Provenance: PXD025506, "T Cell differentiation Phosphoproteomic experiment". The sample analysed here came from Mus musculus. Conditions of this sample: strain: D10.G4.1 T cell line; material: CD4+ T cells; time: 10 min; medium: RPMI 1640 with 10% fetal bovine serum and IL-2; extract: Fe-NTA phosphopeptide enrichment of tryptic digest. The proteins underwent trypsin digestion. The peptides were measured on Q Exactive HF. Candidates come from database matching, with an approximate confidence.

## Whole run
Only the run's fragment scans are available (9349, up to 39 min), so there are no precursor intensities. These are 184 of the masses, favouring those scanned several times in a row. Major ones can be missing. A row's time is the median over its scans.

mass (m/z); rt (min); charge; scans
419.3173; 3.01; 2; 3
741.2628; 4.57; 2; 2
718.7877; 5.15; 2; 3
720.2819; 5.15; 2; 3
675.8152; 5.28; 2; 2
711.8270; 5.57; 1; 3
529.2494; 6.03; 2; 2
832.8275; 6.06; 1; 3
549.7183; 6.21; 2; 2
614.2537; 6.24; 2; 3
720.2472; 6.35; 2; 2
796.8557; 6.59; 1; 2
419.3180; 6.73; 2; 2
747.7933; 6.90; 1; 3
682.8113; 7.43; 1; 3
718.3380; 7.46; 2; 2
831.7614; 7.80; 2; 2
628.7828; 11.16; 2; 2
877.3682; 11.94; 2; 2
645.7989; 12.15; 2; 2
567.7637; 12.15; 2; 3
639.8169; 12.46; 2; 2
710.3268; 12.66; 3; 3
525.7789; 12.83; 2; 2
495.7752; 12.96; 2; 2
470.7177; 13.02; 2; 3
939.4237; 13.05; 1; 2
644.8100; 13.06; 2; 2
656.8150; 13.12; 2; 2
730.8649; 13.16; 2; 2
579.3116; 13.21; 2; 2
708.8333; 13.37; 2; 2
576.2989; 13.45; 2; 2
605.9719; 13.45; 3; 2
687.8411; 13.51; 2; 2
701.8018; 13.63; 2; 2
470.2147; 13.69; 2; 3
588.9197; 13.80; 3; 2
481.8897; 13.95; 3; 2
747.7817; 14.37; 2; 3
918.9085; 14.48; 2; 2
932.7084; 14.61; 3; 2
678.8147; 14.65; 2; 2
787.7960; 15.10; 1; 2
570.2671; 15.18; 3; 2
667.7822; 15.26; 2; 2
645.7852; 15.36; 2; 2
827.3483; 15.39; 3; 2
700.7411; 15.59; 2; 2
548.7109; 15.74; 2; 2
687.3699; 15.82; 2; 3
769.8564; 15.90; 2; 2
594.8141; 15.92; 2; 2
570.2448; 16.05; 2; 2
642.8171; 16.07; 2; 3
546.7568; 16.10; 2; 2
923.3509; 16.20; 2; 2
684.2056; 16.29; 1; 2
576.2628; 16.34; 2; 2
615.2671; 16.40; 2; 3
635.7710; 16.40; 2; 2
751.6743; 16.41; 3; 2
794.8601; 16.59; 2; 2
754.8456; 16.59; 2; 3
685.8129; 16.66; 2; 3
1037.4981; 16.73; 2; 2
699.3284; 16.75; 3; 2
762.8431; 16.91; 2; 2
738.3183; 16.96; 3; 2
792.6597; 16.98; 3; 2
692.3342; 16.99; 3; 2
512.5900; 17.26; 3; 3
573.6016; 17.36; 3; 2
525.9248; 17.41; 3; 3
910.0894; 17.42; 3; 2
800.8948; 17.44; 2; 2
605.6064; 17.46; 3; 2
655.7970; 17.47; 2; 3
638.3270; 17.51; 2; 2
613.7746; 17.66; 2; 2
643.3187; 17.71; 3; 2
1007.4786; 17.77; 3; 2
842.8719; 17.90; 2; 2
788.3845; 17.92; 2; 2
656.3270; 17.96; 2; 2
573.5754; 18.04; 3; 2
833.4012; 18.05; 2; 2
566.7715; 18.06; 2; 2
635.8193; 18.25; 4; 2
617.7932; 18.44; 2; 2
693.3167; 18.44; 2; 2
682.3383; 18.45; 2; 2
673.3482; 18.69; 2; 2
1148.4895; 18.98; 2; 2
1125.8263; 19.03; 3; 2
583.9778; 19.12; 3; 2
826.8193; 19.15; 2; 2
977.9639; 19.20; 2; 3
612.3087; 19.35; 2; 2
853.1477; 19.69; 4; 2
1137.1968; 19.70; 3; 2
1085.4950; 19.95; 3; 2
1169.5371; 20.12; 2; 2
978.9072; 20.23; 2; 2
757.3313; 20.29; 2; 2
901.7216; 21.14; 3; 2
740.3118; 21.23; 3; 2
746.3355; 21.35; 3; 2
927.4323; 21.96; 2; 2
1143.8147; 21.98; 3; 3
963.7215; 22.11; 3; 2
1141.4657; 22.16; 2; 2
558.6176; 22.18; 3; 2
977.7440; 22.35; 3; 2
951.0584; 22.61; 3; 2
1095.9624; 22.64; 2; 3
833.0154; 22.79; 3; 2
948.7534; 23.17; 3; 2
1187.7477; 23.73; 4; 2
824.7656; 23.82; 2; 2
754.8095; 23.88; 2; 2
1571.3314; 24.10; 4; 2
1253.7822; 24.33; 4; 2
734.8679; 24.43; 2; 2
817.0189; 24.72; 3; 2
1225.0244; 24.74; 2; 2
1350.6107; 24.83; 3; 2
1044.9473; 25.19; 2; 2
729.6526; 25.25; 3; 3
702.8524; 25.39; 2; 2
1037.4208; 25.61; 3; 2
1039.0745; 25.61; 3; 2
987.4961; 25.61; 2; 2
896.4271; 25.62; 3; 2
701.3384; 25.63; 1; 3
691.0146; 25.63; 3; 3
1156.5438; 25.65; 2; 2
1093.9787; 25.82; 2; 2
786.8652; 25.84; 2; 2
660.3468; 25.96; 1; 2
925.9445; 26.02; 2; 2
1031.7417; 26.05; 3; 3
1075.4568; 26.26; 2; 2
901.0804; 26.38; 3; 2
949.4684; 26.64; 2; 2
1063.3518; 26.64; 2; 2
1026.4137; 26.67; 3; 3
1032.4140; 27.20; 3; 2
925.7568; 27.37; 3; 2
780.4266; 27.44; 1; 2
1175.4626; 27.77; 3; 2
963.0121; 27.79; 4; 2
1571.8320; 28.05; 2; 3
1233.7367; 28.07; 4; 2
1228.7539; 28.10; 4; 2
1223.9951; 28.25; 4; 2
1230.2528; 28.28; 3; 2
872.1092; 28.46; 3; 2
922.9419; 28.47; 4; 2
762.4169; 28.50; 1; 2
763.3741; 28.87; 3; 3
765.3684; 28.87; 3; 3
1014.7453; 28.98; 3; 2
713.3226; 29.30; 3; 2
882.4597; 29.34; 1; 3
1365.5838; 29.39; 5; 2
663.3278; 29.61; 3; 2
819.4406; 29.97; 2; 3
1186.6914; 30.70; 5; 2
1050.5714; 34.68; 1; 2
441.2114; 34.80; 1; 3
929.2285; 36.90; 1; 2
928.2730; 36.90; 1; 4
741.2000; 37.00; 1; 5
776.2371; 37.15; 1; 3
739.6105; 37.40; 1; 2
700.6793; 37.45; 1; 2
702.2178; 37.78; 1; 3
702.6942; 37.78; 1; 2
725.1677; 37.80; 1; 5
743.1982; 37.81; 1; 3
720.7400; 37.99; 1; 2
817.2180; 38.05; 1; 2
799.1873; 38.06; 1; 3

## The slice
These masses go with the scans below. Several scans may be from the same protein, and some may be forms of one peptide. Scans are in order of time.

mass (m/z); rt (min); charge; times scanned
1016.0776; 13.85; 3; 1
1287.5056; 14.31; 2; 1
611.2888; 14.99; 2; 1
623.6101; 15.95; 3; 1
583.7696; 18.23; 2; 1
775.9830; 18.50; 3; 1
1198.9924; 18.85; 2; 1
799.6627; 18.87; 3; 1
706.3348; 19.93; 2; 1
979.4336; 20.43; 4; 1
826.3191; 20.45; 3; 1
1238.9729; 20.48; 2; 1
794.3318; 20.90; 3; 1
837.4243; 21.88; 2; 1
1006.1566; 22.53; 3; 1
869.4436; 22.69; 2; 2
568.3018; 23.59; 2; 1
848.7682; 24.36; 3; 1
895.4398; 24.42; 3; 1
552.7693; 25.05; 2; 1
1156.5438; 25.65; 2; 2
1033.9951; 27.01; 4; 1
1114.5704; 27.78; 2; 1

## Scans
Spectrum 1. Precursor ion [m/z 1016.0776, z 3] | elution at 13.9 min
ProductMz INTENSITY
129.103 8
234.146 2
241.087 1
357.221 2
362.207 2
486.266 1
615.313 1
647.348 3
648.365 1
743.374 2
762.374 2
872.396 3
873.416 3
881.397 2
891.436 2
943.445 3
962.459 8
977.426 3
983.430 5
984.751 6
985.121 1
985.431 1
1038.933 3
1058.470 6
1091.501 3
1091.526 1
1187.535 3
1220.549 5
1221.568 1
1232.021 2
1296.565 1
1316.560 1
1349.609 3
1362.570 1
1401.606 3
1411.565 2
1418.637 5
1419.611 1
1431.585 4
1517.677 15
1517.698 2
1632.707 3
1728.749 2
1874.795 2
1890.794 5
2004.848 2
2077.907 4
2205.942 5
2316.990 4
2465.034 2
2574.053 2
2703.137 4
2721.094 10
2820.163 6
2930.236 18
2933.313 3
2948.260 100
Fragment matches:
- 234.146: y2 +SK
- 362.207: y4 +GA
- 647.348: y6 +RE
- 762.374: y7 +D
- 962.459: y9 +AE
- 1091.501: y10 +E
- 1220.549: y11 +E
- 357.221: b3 +KVE
- 486.266: b4 +E
- 872.396: b7 +EQE
- 943.445: b8 +A
- 1058.470: b9 +D
- 1316.560: b11 +EE
- 1431.585: b12 +D
- 129.103: y1-H2O
- 873.416: y8-H2O
- 1517.677: y14-H3PO4
- 1632.707: y15-H3PO4
- 1890.794: y17-H3PO4
- 1038.933: y19-H3PO4^2
- 1232.021: y22-H3PO4^2
- 2721.094: y24-H3PO4
- 2820.163: y25-H3PO4
- 983.430: p-H3PO4^3
Peptide call: KVEEEQEADEEDVS[Phospho]EEEAEDREGASK
ID confidence: high, 99%

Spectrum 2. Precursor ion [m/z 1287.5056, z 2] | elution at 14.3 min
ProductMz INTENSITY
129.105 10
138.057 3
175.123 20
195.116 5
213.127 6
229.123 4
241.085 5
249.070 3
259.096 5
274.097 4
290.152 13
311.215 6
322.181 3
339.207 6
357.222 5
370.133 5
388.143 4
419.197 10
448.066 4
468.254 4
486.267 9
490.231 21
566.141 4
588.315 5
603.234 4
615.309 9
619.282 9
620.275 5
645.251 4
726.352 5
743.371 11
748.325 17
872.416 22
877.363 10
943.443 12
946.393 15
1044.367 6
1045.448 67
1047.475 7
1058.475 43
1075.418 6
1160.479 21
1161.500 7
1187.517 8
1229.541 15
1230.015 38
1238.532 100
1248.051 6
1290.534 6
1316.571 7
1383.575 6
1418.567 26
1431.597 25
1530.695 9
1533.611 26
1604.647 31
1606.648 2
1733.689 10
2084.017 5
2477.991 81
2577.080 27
Against scan 1, this peptide measures about 472.21 Da lighter. Shared peaks include scan 1's b3, b4, b7, b8, b9, b11 and b12. Shifted by that mass: scan 1's y7 to 290.152 (y2 here), y10 to 619.282 (y5 here), y11 to 748.325 (y6 here).
Fragment matches:
- 175.123: y1 +R
- 290.152: y2 +D
- 419.197: y3 +E
- 490.231: y4 +A
- 619.282: y5 +E
- 748.325: y6 +E
- 877.363: y7 +E
- 1044.367: y8 +S[Phospho]
- 357.222: b3 +KVE
- 486.267: b4 +E
- 615.309: b5 +E
- 743.371: b6 +Q
- 872.416: b7 +E
- 943.443: b8 +A
- 1058.475: b9 +D
- 1187.517: b10 +E
- 1316.571: b11 +E
- 1431.597: b12 +D
- 1530.695: b13 +V
- 946.393: y8-H3PO4
- 1045.448: y9-H3PO4
- 1160.479: y10-H3PO4
- 1418.567: y12-H3PO4
- 1533.611: y13-H3PO4
- 1604.647: y14-H3PO4
- 1733.689: y15-H3PO4
- 339.207: b3-H2O
- 468.254: b4-H2O
- 726.352: b6-NH3
- 1238.532: p-H3PO4^2
- 229.123: int(VE)
- 241.085: int(EE-H2O)
- 259.096: int(EE)
- 370.133: int(EEE-H2O)
- 388.143: int(EEE)
Peptide call: KVEEEQEADEEDVS[Phospho]EEEAEDR
ID confidence: high, 99%

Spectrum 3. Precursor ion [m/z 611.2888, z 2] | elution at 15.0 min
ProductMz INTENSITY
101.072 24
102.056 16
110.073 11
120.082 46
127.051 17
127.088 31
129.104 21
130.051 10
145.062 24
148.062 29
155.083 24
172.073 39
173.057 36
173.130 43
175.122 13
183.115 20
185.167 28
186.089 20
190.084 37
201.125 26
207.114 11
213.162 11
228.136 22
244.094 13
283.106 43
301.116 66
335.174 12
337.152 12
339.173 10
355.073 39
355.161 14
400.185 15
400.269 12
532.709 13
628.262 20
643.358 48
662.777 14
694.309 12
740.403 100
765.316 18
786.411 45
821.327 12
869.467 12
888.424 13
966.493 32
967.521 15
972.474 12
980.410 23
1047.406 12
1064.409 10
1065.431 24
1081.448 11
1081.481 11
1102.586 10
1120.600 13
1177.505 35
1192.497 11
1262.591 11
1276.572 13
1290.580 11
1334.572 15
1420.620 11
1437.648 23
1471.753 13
Fragment matches:
- 643.358: y6
- 740.403: y7 +P
- 201.125: b2 +SI
- 183.115: b2-H2O
- 173.130: a2
Peptide call: SIS[Phospho]NPPGSNLR
ID confidence: low, 40%
Also possible: S[Phospho]ISNPPGSNLR [very low, 10%]
These differ only in where the modification sits.

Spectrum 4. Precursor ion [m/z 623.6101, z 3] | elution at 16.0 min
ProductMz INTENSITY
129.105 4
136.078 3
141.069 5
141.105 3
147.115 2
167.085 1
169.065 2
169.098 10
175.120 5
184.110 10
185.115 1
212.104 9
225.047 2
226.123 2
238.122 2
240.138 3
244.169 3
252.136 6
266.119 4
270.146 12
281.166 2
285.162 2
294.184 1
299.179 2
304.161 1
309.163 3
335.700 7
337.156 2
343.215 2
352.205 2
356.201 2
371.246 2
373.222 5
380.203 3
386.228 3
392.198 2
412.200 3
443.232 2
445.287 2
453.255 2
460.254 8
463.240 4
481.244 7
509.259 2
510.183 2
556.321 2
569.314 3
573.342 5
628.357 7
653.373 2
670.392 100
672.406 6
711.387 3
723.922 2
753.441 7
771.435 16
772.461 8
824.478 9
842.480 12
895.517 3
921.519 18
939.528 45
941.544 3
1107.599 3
Fragment matches:
- 147.115: y1 +K
- 771.435: y6
- 386.228: y6^2
- 842.480: y7 +A
- 939.528: y8 +P
- 129.105: y1-H2O
- 753.441: y6-H2O
- 824.478: y7-H2O
- 921.519: y8-H2O
- 136.078: imm(Y)
Peptide call: KS[Phospho]Y[Phospho]PM[Oxidation]FPAPEERIK
ID confidence: fairly high, 90%

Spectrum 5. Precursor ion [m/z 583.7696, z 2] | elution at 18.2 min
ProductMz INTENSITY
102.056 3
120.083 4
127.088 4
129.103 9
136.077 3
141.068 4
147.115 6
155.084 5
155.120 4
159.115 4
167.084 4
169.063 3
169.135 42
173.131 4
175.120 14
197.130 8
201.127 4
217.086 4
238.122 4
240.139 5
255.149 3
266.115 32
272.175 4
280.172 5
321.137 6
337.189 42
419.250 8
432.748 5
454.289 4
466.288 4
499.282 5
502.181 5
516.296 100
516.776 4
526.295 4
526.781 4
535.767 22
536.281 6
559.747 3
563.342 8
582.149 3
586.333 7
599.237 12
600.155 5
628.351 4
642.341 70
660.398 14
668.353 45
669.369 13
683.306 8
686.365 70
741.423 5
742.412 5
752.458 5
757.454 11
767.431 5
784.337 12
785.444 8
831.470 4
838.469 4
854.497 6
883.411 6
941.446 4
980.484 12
Fragment matches:
- 175.120: y1 +R
- 516.296: y4 +PPF
- 784.337: y6 +TS[Phospho]
- 883.411: y7 +V
- 686.365: y6-H3PO4
- 785.444: y7-H3PO4
- 169.063: b2-H2O
- 266.115: b3-H2O
- 102.056: a1
- 120.083: imm(F)
Peptide call: EGPVTS[Phospho]PPFR
ID confidence: medium, 65%
Also possible: EGPVT[Phospho]SPPFR [very low, 25%]
These differ only in where the modification sits.

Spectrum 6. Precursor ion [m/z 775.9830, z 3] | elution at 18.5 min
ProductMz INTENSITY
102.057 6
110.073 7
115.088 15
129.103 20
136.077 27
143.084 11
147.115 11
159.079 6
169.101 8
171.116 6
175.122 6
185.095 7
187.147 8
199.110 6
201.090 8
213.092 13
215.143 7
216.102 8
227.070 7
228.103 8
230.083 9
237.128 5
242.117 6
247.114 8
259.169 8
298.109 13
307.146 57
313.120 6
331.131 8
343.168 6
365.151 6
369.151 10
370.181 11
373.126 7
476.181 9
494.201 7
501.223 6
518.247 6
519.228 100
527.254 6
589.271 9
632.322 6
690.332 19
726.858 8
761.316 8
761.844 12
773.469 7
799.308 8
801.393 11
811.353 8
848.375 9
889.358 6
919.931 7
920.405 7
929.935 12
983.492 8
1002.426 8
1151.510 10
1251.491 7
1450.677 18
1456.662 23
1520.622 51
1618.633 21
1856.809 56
Fragment matches:
- 147.115: y1 +K
- 307.146: y2 +C[Carbamidomethyl]
- 519.228: y4 +PD
- 632.322: y5 +L
- 799.308: y6 +S[Phospho]
- 1618.633: y14
- 230.083: b3 +GGD
- 494.201: b5 +YT
- 129.103: y1-H2O
- 501.223: y4-H2O
- 848.375: y7-H3PO4
- 1520.622: y14-H3PO4
- 811.353: y15-H3PO4^2
- 476.181: b5-H2O
- 589.271: b6-H2O
- 242.117: int(PGS)
- 102.057: imm(E)
- 136.077: imm(Y)
Peptide call: GGDYTLTPGSQSSEM[Oxidation]S[Phospho]LPDC[Carbamidomethyl]K
ID confidence: medium, 80%

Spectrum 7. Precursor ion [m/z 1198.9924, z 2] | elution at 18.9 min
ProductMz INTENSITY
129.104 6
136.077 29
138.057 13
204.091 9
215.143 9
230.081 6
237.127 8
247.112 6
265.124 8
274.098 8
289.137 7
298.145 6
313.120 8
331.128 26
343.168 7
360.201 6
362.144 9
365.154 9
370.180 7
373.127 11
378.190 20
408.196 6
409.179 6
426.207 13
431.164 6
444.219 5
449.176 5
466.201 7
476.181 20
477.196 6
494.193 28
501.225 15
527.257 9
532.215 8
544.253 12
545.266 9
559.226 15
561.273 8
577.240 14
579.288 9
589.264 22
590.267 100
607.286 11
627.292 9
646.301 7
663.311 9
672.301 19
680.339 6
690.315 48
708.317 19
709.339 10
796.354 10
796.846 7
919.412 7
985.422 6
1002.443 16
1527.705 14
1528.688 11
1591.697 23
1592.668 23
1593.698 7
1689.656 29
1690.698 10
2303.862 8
Fragment matches:
- 378.190: y3 +C[Carbamidomethyl]KA
- 590.267: y5 +PD
- 1689.656: y15
- 230.081: b3 +GGD
- 494.193: b5 +YT
- 607.286: b6 +L
- 708.317: b7 +T
- 919.412: y8-H3PO4
- 1591.697: y15-H3PO4
- 796.354: y15-H3PO4^2
- 476.181: b5-H2O
- 589.264: b6-H2O
- 690.315: b7-H2O
- 466.201: a5
- 215.143: int(TL)
- 237.127: int(YT-CO)
- 247.112: int(YT-H2O)
- 265.124: int(YT)
- 289.137: int(C[Carbamidomethyl]K)
- 343.168: int(TPGS)
- 136.077: imm(Y)
Peptide call: GGDYTLTPGSQSSEM[Oxidation]S[Phospho]LPDC[Carbamidomethyl]KA
ID confidence: low, 45%
Also possible: GGDYTLTPGSQSS[Phospho]EM[Oxidation]SLPDC[Carbamidomethyl]KA [very low, 5%]
These differ only in where the modification sits.

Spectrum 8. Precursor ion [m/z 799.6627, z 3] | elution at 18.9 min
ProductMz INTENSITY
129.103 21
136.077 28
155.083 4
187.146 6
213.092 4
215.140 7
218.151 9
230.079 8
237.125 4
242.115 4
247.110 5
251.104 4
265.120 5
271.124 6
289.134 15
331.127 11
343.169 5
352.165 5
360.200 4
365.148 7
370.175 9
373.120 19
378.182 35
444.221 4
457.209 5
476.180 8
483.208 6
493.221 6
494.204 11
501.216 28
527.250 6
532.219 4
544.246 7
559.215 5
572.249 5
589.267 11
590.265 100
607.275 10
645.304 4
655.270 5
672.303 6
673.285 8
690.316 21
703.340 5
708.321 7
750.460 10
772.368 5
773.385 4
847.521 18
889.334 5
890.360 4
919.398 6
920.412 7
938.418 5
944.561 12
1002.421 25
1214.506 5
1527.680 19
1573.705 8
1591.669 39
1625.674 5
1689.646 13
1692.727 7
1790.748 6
Fragment matches:
- 218.151: y2 +KA
- 378.182: y3 +C[Carbamidomethyl]
- 247.110: y4^2 +D
- 590.265: y5 +P
- 703.340: y6 +L
- 1689.646: y15
- 230.079: b3 +GGD
- 607.275: b6 +YTL
- 708.321: b7 +T
- 572.249: y5-H2O
- 343.169: y6-H2O^2
- 772.368: y7-H3PO4
- 919.398: y8-H3PO4
- 1591.669: y15-H3PO4
- 1692.727: y16-H3PO4
- 476.180: b5-H2O
- 589.267: b6-H2O
- 690.316: b7-H2O
- 155.083: int(PG)
- 187.146: int(TL-CO)
- 215.140: int(TL)
- 237.125: int(YT-CO)
- 242.115: int(PGS)
- 265.120: int(YT)
- 289.134: int(C[Carbamidomethyl]K)
- 370.175: int(PGSQ)
- 373.120: int(PDC[Carbamidomethyl])
- 457.209: int(PGSQS)
- 501.216: int(PDC[Carbamidomethyl]K)
- 136.077: imm(Y)
Peptide call: GGDYTLTPGSQSSEM[Oxidation]S[Phospho]LPDC[Carbamidomethyl]KA
ID confidence: medium, 75%
Also possible: GGDYTLTPGSQSS[Phospho]EM[Oxidation]SLPDC[Carbamidomethyl]KA [very low, 5%]; GGDYTLTPGSQS[Phospho]SEM[Oxidation]SLPDC[Carbamidomethyl]KA [very low, 5%]
These differ only in where the modification sits.

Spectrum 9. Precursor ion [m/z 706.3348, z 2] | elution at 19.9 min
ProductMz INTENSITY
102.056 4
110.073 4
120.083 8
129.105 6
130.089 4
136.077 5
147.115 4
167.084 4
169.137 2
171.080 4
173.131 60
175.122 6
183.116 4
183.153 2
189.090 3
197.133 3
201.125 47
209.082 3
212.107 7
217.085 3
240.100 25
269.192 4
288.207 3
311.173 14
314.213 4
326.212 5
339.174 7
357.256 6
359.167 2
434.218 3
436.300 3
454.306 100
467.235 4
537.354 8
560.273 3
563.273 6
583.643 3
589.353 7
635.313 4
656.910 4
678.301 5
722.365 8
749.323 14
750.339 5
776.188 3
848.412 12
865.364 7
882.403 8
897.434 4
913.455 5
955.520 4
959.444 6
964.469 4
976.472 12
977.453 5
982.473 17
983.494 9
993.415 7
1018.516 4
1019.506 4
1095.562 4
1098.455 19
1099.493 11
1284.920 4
Fragment matches:
- 147.115: y1 +K
- 357.256: y3 +PI
- 454.306: y4 +P
- 635.313: y5 +T[Phospho]
- 722.365: y6 +S
- 882.403: y7 +C[Carbamidomethyl]
- 1098.455: y9 +SE
- 201.125: b2 +SL
- 314.213: b3 +L
- 129.105: y1-H2O
- 130.089: y1-NH3
- 537.354: y5-H3PO4
- 865.364: y7-NH3
- 913.455: y8-H3PO4
- 993.415: y8-H2O
- 183.116: b2-H2O
- 173.131: a2
- 189.090: int(SE-CO)
- 217.085: int(SE)
- 102.056: imm(E)
Peptide call: SLLSEC[Carbamidomethyl]ST[Phospho]PPIK
ID confidence: medium, 70%
Also possible: SLLSEC[Carbamidomethyl]S[Phospho]TPPIK [very low, 25%]
These differ only in where the modification sits.

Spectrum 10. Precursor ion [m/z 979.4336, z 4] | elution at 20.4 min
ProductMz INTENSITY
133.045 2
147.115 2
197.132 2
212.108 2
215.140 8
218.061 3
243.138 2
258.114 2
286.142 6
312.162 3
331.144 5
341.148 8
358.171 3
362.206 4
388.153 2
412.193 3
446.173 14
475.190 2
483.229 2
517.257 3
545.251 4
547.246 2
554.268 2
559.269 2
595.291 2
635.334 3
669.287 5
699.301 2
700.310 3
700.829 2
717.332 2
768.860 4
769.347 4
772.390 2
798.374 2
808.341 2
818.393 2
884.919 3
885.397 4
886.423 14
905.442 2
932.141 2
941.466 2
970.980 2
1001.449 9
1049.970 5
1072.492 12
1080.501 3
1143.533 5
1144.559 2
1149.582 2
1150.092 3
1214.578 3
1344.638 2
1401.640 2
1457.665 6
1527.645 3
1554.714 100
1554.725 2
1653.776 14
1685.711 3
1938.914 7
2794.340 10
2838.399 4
Fragment matches:
- 147.115: y1 +K
- 362.206: y3 +SQ
- 635.334: y5 +C[Carbamidomethyl]L
- 772.390: y6 +H
- 886.423: y8 +GG
- 1001.449: y9 +D
- 1072.492: y10 +A
- 358.171: y10^3
- 1143.533: y11 +A
- 1214.578: y12 +A
- 700.829: y14^2 +GE
- 1457.665: y15 +G
- 1554.714: y16 +P
- 1653.776: y17 +V
- 884.919: y18^2 +D
- 941.466: y19^2 +L
- 1938.914: y20 +G
- 1049.970: y21^2 +C[Carbamidomethyl]
- 700.310: y21^3
- 243.138: b2 +EL
- 768.860: y16-H2O^2
- 769.347: y16-NH3^2
- 818.393: y17-H2O^2
- 312.162: b3-H2O
- 699.301: b7-H2O
- 798.374: b8-H2O
- 547.246: b11-H3PO4^2
- 1527.645: b14-H2O
- 1685.711: b16-H2O
- 215.140: a2
- 197.132: int(VP)
- 218.061: int(C[Carbamidomethyl]G)
- 286.142: int(DVA)
- 331.144: int(LC[Carbamidomethyl]G)
- 341.148: int(PGGE)
- 388.153: int(SGQD)
- 446.173: int(C[Carbamidomethyl]GLD)
- 133.045: imm(C(cam))
Peptide call: ELSSGQDVAHS[Phospho]PQESALC[Carbamidomethyl]GLDVPGGEAAADGGHC[Carbamidomethyl]LSQK
ID confidence: very low, 35%
Also possible: ELS[Phospho]SGQDVAHSPQESALC[Carbamidomethyl]GLDVPGGEAAADGGHC[Carbamidomethyl]LSQK [very low, 30%]; ELSS[Phospho]GQDVAHSPQESALC[Carbamidomethyl]GLDVPGGEAAADGGHC[Carbamidomethyl]LSQK [very low, 15%]; ELSSGQDVAHSPQES[Phospho]ALC[Carbamidomethyl]GLDVPGGEAAADGGHC[Carbamidomethyl]LSQK [very low, 5%]
These differ only in where the modification sits.

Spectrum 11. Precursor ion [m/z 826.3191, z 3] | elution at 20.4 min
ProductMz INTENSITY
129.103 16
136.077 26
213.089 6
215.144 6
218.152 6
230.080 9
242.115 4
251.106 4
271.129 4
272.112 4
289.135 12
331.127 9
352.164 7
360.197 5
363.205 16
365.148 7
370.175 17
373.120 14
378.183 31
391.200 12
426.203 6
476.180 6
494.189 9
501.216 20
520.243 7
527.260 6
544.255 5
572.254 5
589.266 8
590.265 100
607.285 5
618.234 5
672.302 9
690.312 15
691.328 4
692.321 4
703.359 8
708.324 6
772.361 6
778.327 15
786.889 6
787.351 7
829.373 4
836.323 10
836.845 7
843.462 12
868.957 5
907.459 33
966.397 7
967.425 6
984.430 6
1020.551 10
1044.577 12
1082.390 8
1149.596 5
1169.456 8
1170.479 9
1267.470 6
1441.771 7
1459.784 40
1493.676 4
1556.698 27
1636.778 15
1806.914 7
Fragment matches:
- 218.152: y2 +KA
- 378.183: y3 +C[Carbamidomethyl]
- 590.265: y5 +PD
- 230.080: b3 +GGD
- 494.189: b5 +YT
- 708.324: b7 +LT
- 572.254: y5-H2O
- 1169.456: y10-CH4SO
- 836.323: y15-H3PO4^2
- 476.180: b5-H2O
- 589.266: b6-H2O
- 690.312: b7-H2O
- 242.115: int(PGS)
- 370.175: int(PGSQ)
- 373.120: int(PDC[Carbamidomethyl])
- 501.216: int(PDC[Carbamidomethyl]K)
- 136.077: imm(Y)
Peptide call: GGDYTLTPGSQS[Phospho]SEM[Oxidation]S[Phospho]LPDC[Carbamidomethyl]KA
ID confidence: very low, 25%
Also possible: GGDYTLTPGSQSS[Phospho]EM[Oxidation]S[Phospho]LPDC[Carbamidomethyl]KA [very low, 25%]; GGDYTLTPGS[Phospho]QSSEM[Oxidation]S[Phospho]LPDC[Carbamidomethyl]KA [very low, 20%]; GGDYTLTPGSQS[Phospho]S[Phospho]EM[Oxidation]SLPDC[Carbamidomethyl]KA [very low, 5%]
These differ only in where the modification sits.

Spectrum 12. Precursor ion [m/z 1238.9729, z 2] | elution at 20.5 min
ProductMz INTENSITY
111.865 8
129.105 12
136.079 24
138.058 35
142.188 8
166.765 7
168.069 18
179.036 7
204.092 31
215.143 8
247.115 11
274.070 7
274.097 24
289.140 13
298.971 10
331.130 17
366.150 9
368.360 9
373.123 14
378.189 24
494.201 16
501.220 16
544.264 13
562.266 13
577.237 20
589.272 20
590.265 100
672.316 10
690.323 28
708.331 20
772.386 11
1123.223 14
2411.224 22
Fragment matches:
- 590.265: y5
- 708.331: b7
- 589.272: b6-H2O
- 690.323: b7-H2O
- 136.079: imm(Y)
Peptide call: GGDYTLTPGSQS[Phospho]SEM[Oxidation]S[Phospho]LPDC[Carbamidomethyl]KA
ID confidence: very low, 10%
Also possible: GGDYTLTPGS[Phospho]QSSEM[Oxidation]S[Phospho]LPDC[Carbamidomethyl]KA [very low, 10%]; GGDYTLTPGSQSS[Phospho]EM[Oxidation]S[Phospho]LPDC[Carbamidomethyl]KA [very low, 10%]; GGDYTLTPGSQS[Phospho]S[Phospho]EM[Oxidation]SLPDC[Carbamidomethyl]KA [very low, 5%]
These differ only in where the modification sits.

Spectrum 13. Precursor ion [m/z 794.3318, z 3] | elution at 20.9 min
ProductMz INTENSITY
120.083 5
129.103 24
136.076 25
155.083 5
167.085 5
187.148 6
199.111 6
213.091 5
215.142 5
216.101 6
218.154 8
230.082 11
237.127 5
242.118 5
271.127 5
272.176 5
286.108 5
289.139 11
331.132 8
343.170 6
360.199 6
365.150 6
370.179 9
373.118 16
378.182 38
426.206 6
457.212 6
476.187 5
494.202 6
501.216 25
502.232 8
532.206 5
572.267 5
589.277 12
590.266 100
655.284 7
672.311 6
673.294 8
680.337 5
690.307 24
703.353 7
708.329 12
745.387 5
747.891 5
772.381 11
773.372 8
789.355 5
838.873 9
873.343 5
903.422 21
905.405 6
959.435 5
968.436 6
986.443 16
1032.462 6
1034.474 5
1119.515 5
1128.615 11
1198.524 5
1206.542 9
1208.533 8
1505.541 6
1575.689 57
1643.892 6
Fragment matches:
- 218.154: y2 +KA
- 378.182: y3 +C[Carbamidomethyl]
- 590.266: y5 +PD
- 703.353: y6 +L
- 230.082: b3 +GGD
- 494.202: b5 +YT
- 708.329: b7 +LT
- 476.187: y4-NH3
- 572.267: y5-H2O
- 343.170: y6-H2O^2
- 772.381: y7-H3PO4
- 903.422: y8-H3PO4
- 1032.462: y9-H3PO4
- 1119.515: y10-H3PO4
- 1206.542: y11-H3PO4
- 1575.689: y15-H3PO4
- 838.873: y16-H3PO4^2
- 589.277: b6-H2O
- 690.307: b7-H2O
- 680.337: a7
- 155.083: int(PG)
- 187.148: int(TL-CO)
- 199.111: int(TP)
- 213.091: int(PD)
- 215.142: int(TL)
- 216.101: int(SQ)
- 242.118: int(PGS)
- 370.179: int(PGSQ)
- 457.212: int(PGSQS)
- 501.216: int(PDC[Carbamidomethyl]K)
- 136.076: imm(Y)
Peptide call: GGDYTLTPGSQSSEMS[Phospho]LPDC[Carbamidomethyl]KA
ID confidence: fairly high, 85%

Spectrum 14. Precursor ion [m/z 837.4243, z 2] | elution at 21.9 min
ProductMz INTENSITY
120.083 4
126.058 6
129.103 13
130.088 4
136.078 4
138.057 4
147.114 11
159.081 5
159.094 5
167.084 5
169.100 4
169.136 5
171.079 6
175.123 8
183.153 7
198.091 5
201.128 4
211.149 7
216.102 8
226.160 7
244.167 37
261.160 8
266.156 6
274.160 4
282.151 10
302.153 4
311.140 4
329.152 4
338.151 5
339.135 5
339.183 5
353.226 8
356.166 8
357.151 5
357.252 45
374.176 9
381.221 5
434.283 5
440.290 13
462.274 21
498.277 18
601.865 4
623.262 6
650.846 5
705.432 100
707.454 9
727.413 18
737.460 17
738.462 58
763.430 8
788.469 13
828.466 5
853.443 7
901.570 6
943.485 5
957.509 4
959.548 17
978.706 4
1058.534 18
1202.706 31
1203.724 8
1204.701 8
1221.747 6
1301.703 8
Fragment matches:
- 147.114: y1 +K
- 244.167: y2 +P
- 440.290: y4 +PV
- 705.432: y7 +PPA
- 650.846: y12^2
- 216.102: b2 +QS
- 129.103: y1-H2O
- 130.088: y1-NH3
- 788.469: y8-H3PO4
- 1202.706: y12-H3PO4
- 198.091: b2-H2O
- 302.153: int(PGF)
- 462.274: int(PPAPV)
- 120.083: imm(F)
Peptide call: QSGTPGFLT[Phospho]PPAPVPK
ID confidence: fairly high, 85%
Also possible: QSGT[Phospho]PGFLTPPAPVPK [very low, 5%]
These differ only in where the modification sits.

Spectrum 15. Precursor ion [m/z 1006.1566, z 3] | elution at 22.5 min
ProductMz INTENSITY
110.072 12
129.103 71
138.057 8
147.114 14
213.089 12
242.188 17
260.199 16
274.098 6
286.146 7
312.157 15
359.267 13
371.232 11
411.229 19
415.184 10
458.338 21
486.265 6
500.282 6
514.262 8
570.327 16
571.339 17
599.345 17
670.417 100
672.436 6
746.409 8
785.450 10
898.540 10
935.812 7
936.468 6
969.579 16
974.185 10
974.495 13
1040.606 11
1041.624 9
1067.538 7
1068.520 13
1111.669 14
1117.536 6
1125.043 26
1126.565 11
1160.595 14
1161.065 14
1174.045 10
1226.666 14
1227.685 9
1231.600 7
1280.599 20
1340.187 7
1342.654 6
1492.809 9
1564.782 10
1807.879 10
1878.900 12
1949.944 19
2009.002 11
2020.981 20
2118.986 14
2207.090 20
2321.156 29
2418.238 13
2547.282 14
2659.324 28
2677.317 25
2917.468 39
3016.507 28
Fragment matches:
- 147.114: y1 +K
- 260.199: y2 +I
- 359.267: y3 +V
- 458.338: y4 +V
- 670.417: y6 +PD
- 785.450: y7 +D
- 898.540: y8 +L
- 969.579: y9 +A
- 1040.606: y10 +A
- 1226.666: y12 +DA
- 746.409: y14^2 +HQ
- 2009.002: y19
- 242.188: b2 +IK
- 371.232: b3 +E
- 500.282: b4 +E
- 599.345: b5 +V
- 1174.045: b21^2
- 129.103: y1-H2O
- 2207.090: y21-H3PO4
- 1160.595: y22-H3PO4^2
- 2677.317: y25-H3PO4
- 1126.565: b10-H3PO4
- 1564.782: b14-H3PO4
- 1878.900: b17-H3PO4
- 1949.944: b18-H3PO4
- 2020.981: b19-H3PO4
- 1067.538: b20-H3PO4^2
- 1125.043: b21-H3PO4^2
- 1280.599: b24-H3PO4^2
- 2659.324: b25-H3PO4
- 213.089: int(DP)
- 312.157: int(PDV)
- 411.229: int(PDVV)
- 110.072: imm(H)
Peptide call: IKEEVLS[Phospho]ESETEAHQDAAALDPDVVIK
ID confidence: medium, 70%
Also possible: IKEEVLSES[Phospho]ETEAHQDAAALDPDVVIK [very low, 20%]; IKEEVLSESET[Phospho]EAHQDAAALDPDVVIK [very low, 5%]
These differ only in where the modification sits.

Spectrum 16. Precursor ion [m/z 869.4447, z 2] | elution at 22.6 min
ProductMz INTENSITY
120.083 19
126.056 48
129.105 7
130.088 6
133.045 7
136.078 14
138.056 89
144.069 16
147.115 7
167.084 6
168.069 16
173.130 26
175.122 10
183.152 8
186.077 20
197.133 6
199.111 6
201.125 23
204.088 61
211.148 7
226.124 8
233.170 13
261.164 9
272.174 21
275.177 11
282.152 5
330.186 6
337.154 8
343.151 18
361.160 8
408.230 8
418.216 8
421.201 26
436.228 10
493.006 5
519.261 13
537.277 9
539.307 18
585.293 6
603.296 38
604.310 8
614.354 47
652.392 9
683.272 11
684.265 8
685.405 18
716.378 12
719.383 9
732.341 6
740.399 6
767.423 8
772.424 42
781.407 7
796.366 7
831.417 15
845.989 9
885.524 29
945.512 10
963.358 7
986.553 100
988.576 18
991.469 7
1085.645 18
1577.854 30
Fragment matches:
- 147.115: y1 +K
- 275.177: y3 +GA
- 614.354: y6 +PLE
- 685.405: y7 +A
- 772.424: y8 +S
- 885.524: y9 +L
- 986.553: y10 +T
- 1085.645: y11 +V
- 201.125: b2 +SL
- 129.105: y1-H2O
- 130.088: y1-NH3
- 173.130: a2
Peptide call: SLSS[Phospho]PTVTLSAPLEGAK
ID confidence: medium, 75%
Also possible: SLS[Phospho]SPTVTLSAPLEGAK [very low, 10%]
These differ only in where the modification sits.

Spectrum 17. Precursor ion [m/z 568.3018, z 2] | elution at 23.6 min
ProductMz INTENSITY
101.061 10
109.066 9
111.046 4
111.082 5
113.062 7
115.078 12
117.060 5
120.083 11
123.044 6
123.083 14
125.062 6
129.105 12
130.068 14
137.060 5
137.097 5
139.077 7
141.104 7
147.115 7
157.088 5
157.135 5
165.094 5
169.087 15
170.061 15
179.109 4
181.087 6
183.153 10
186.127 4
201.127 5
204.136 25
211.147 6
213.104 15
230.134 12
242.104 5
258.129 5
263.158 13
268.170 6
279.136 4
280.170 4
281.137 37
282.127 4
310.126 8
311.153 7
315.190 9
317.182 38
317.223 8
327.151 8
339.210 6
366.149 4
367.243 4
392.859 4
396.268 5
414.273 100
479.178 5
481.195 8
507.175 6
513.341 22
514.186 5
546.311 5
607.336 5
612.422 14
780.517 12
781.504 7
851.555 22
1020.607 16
Fragment matches:
- 147.115: y1 +K
- 204.136: y2 +G
- 317.223: y3 +L
- 414.273: y4 +P
- 513.341: y5 +V
- 612.422: y6 +V
- 258.129: b2 +WA
- 129.105: y1-H2O
- 186.127: y2-H2O
- 396.268: y4-H2O
- 780.517: y8-H3PO4
- 851.555: y9-H3PO4
- 327.151: b3-H3PO4
- 230.134: a2
- 268.170: int(PLG)
- 366.149: int(S[Phospho]VV)
Peptide call: WAS[Phospho]VVVPLGK
ID confidence: high, 99%

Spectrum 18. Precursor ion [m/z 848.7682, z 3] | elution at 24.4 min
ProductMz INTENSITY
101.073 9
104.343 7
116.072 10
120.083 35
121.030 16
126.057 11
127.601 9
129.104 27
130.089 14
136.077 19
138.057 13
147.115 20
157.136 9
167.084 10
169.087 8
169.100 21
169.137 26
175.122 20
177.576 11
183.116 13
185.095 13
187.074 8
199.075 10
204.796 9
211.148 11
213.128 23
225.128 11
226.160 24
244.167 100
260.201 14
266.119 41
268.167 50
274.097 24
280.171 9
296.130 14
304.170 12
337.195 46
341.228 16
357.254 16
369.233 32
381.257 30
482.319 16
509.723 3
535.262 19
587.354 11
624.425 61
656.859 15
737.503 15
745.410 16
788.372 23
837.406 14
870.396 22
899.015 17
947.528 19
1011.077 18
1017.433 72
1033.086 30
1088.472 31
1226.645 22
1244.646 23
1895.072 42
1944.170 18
Fragment matches:
- 147.115: y1 +K
- 244.167: y2 +P
- 357.254: y3 +I
- 624.425: y6 +PAV
- 737.503: y7 +I
- 899.015: y16^2
- 947.528: y17^2 +P
- 187.074: b2 +EG
- 129.104: y1-H2O
- 130.089: y1-NH3
- 226.160: y2-H2O
- 266.119: b3-H2O
- 101.073: imm(Q)
- 120.083: imm(F)
Peptide call: EGPVTS[Phospho]PPFRDSEQTVIPAVIPK
ID confidence: medium, 80%
Also possible: EGPVT[Phospho]SPPFRDSEQTVIPAVIPK [very low, 10%]
These differ only in where the modification sits.

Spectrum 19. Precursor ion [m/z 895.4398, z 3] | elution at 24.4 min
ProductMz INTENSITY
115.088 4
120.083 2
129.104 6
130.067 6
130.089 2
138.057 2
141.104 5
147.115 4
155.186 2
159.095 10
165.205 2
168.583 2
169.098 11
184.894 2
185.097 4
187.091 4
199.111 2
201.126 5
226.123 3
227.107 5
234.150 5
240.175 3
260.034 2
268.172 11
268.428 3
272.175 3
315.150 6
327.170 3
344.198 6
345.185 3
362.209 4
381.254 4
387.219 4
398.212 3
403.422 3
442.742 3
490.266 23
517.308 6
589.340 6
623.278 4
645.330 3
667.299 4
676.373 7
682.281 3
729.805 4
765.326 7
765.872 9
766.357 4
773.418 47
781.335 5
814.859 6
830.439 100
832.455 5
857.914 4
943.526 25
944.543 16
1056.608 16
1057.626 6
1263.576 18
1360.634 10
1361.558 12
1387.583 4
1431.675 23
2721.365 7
Fragment matches:
- 147.115: y1 +K
- 234.150: y2 +S
- 362.209: y3 +Q
- 490.266: y5 +GA
- 589.340: y6 +V
- 676.373: y7 +S
- 773.418: y8 +P
- 387.219: y8^2
- 830.439: y9 +G
- 943.526: y10 +L
- 1056.608: y11 +L
- 315.150: b3 +AGW
- 1361.558: b12
- 729.805: b13^2 +P
- 765.326: b14^2 +A
- 814.859: b15^2 +V
- 129.104: y1-H2O
- 130.089: y1-NH3
- 344.198: y3-H2O
- 345.185: y3-NH3
- 1263.576: b12-H3PO4
- 1360.634: b13-H3PO4
- 1431.675: b14-H3PO4
- 765.872: b15-H3PO4^2
- 141.104: int(PA-CO)
- 169.098: int(PA)
- 199.111: int(EP-CO)
- 201.126: int(LS)
- 227.107: int(EP)
- 381.254: int(PAVL)
- 159.095: imm(W)
Peptide call: AGWVS[Phospho]PC[Carbamidomethyl]HLSGEPAVLLGPSVGAQSK
ID confidence: medium, 80%
Also possible: AGWVSPC[Carbamidomethyl]HLS[Phospho]GEPAVLLGPSVGAQSK [very low, 15%]
These differ only in where the modification sits.

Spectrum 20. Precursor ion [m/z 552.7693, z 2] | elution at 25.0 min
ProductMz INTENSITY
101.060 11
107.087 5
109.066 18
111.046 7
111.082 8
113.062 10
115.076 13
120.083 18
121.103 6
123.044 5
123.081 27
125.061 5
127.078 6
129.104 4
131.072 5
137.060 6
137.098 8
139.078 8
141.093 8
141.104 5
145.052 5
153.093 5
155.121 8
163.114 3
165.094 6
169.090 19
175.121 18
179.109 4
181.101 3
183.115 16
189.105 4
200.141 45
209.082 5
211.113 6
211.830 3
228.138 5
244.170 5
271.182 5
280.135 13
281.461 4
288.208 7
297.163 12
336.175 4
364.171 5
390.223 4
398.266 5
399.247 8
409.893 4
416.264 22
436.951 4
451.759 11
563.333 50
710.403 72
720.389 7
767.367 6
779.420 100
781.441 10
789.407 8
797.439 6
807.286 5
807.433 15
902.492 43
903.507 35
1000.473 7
Fragment matches:
- 175.121: y1 +R
- 288.208: y2 +L
- 416.264: y3 +Q
- 563.333: y4 +F
- 710.403: y5 +F
- 228.138: b2 +NL
- 271.182: y2-NH3
- 399.247: y3-NH3
- 779.420: y6-H3PO4
- 390.223: y6-H3PO4^2
- 211.113: b2-NH3
- 297.163: b3-H3PO4
- 200.141: a2
- 120.083: imm(F)
Peptide call: NLS[Phospho]FFQLR
ID confidence: high, 99%

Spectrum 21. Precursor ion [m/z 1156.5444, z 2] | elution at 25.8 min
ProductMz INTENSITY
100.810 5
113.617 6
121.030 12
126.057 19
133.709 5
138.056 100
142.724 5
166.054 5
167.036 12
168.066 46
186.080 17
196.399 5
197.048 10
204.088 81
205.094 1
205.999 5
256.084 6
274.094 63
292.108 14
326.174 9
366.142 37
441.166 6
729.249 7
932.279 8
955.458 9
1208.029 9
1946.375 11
Fragment matches:
- 955.458: y8
Peptide call: ALTNET[Phospho]DHKGIPERPPDADR
ID confidence: very low, 15%
Also possible: ALT[Phospho]NETDHKGIPERPPDADR [very low, 10%]
These differ only in where the modification sits.

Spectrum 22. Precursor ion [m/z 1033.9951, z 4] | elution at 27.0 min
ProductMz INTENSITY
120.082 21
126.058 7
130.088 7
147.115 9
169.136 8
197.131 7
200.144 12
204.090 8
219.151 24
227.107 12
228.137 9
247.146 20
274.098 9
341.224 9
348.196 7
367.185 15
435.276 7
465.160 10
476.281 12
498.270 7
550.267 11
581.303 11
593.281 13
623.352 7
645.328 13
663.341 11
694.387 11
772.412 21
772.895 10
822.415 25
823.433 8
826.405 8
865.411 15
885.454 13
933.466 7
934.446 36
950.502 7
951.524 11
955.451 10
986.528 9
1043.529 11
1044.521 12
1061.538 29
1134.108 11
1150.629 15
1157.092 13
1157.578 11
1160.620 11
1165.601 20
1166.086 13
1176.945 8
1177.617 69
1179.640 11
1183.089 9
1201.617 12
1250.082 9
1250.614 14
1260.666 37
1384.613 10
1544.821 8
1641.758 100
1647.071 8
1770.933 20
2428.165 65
Fragment matches:
- 147.115: y1 +K
- 476.281: y4 +SEL
- 623.352: y5 +F
- 694.387: y6 +A
- 950.502: y8 +QQ
- 1150.629: y10 +SL
- 2428.165: y22
- 1250.082: y23^2 +A
- 1157.578: y33^3
- 247.146: b2 +VF
- 348.196: b3 +T
- 550.267: b5 +SD
- 663.341: b6 +I
- 865.411: b8 +SD
- 1061.538: b10 +PV
- 1160.620: b11 +V
- 130.088: y1-NH3
- 933.466: y8-NH3
- 1165.601: y22-H3PO4^2
- 645.328: b6-H2O
- 1043.529: b10-H2O
- 219.151: a2
- 120.082: imm(F)
Peptide call: VFTSDISDPVVASTSQAPGM[Oxidation]NLSHSAS[Phospho]SLSLQQAFSELK
ID confidence: very low, 25%
Also possible: VFTSDISDPVVASTSQAPGM[Oxidation]NLSHSASS[Phospho]LSLQQAFSELK [very low, 25%]; VFTSDISDPVVASTSQAPGM[Oxidation]NLSHS[Phospho]ASSLSLQQAFSELK [very low, 20%]; VFTSDISDPVVASTSQAPGM[Oxidation]NLS[Phospho]HSASSLSLQQAFSELK [very low, 15%]
These differ only in where the modification sits.

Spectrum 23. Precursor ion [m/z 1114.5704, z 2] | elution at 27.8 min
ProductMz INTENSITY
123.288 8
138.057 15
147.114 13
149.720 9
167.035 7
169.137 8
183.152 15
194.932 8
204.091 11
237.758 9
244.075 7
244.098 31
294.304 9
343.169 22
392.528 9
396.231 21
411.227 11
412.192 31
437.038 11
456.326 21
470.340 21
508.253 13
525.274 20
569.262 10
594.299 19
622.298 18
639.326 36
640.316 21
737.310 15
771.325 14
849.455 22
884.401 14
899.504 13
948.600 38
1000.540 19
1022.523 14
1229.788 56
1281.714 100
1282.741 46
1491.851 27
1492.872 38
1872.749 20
Fragment matches:
- 147.114: y1 +K
- 470.340: y4 +PLL
- 1000.540: y9
- 1281.714: y12 +PLA
- 1491.851: y14 +PL
- 244.098: b2 +NE
- 525.274: b5-H3PO4
- 849.455: b8-H3PO4
Peptide call: NEVS[Phospho]LNPLPLATEEGNPLLK
ID confidence: fairly high, 90%

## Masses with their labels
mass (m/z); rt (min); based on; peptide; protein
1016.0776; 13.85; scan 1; KVEEEQEADEEDVS[Phospho]EEEAEDREGASK; Tmx1
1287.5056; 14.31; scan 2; KVEEEQEADEEDVS[Phospho]EEEAEDR; Tmx1
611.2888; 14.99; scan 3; SIS[Phospho]NPPGSNLR (only a guess); Wnk1, if the peptide is right
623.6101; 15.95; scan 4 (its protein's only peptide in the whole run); KS[Phospho]Y[Phospho]PM[Oxidation]FPAPEERIK; Cpsf2 (rests on one peptide)
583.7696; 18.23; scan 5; EGPVTS[Phospho]PPFR (site uncertain); Wnk1
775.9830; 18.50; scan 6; GGDYTLTPGSQSSEM[Oxidation]S[Phospho]LPDC[Carbamidomethyl]K (uncertain); H2-D1, if the peptide is right
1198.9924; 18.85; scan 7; GGDYTLTPGSQSSEM[Oxidation]S[Phospho]LPDC[Carbamidomethyl]KA (only a guess); H2-D1, if the peptide is right
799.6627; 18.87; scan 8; GGDYTLTPGSQSSEM[Oxidation]S[Phospho]LPDC[Carbamidomethyl]KA (site uncertain); H2-D1
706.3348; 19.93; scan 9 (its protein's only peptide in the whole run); SLLSEC[Carbamidomethyl]ST[Phospho]PPIK (site uncertain); Haspin (rests on one peptide)
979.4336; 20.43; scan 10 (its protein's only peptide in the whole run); ELSSGQDVAHS[Phospho]PQESALC[Carbamidomethyl]GLDVPGGEAAADGGHC[Carbamidomethyl]LSQK (site uncertain); Mettl16 (rests on one peptide)
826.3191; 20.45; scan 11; GGDYTLTPGSQS[Phospho]SEM[Oxidation]S[Phospho]LPDC[Carbamidomethyl]KA (only a guess); H2-D1, if the peptide is right
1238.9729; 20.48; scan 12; GGDYTLTPGSQS[Phospho]SEM[Oxidation]S[Phospho]LPDC[Carbamidomethyl]KA (only a guess); H2-D1, if the peptide is right
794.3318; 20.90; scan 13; GGDYTLTPGSQSSEMS[Phospho]LPDC[Carbamidomethyl]KA; H2-D1
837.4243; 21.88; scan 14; QSGTPGFLT[Phospho]PPAPVPK (site uncertain); Wnk1
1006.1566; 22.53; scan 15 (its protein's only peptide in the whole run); IKEEVLS[Phospho]ESETEAHQDAAALDPDVVIK (site uncertain); Anapc4 (rests on one peptide)
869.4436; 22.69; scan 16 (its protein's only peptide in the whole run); SLSS[Phospho]PTVTLSAPLEGAK (site uncertain); Nedd4l (rests on one peptide)
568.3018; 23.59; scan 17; WAS[Phospho]VVVPLGK; H2-D1 (or a close relative)
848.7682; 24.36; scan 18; EGPVTS[Phospho]PPFRDSEQTVIPAVIPK (site uncertain); Wnk1
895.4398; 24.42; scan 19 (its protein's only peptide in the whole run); AGWVS[Phospho]PC[Carbamidomethyl]HLSGEPAVLLGPSVGAQSK (site uncertain); Rai1 (rests on one peptide)
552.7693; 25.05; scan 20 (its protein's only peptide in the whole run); NLS[Phospho]FFQLR; Ikbkb (rests on one peptide)
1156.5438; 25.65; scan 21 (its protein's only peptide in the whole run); ALTNET[Phospho]DHKGIPERPPDADR (only a guess); Kif13a, if the peptide is right (rests on one peptide)
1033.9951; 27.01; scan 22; VFTSDISDPVVASTSQAPGM[Oxidation]NLSHSAS[Phospho]SLSLQQAFSELK (site uncertain); Wnk1
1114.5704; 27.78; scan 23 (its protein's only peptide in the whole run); NEVS[Phospho]LNPLPLATEEGNPLLK; Slc1a5 (rests on one peptide)

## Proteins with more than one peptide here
- Scans 1 and 2: 2 peptides of Thioredoxin-related transmembrane protein 1 (Tmx1, Q8VBT0). These scans cover residues 232-257 of its 278 residues.
- Scans 5, 14, 18 and 22: 4 peptides of Serine/threonine-protein kinase WNK1 (Wnk1, P83741). These scans cover residues 9-24, 1268-1306 and 1968-1990 of its 2377 residues. Scan 3 may belong here too.
- Scans 8, 13 and 17: 2 peptides of H-2 class I histocompatibility antigen, D-K alpha chain (H2-D1, P14426). These scans cover residues 268-277 and 341-362 of its 362 residues. 1 of the peptides could also come from a close relative. Scans 6, 7, 11 and 12 may belong here too.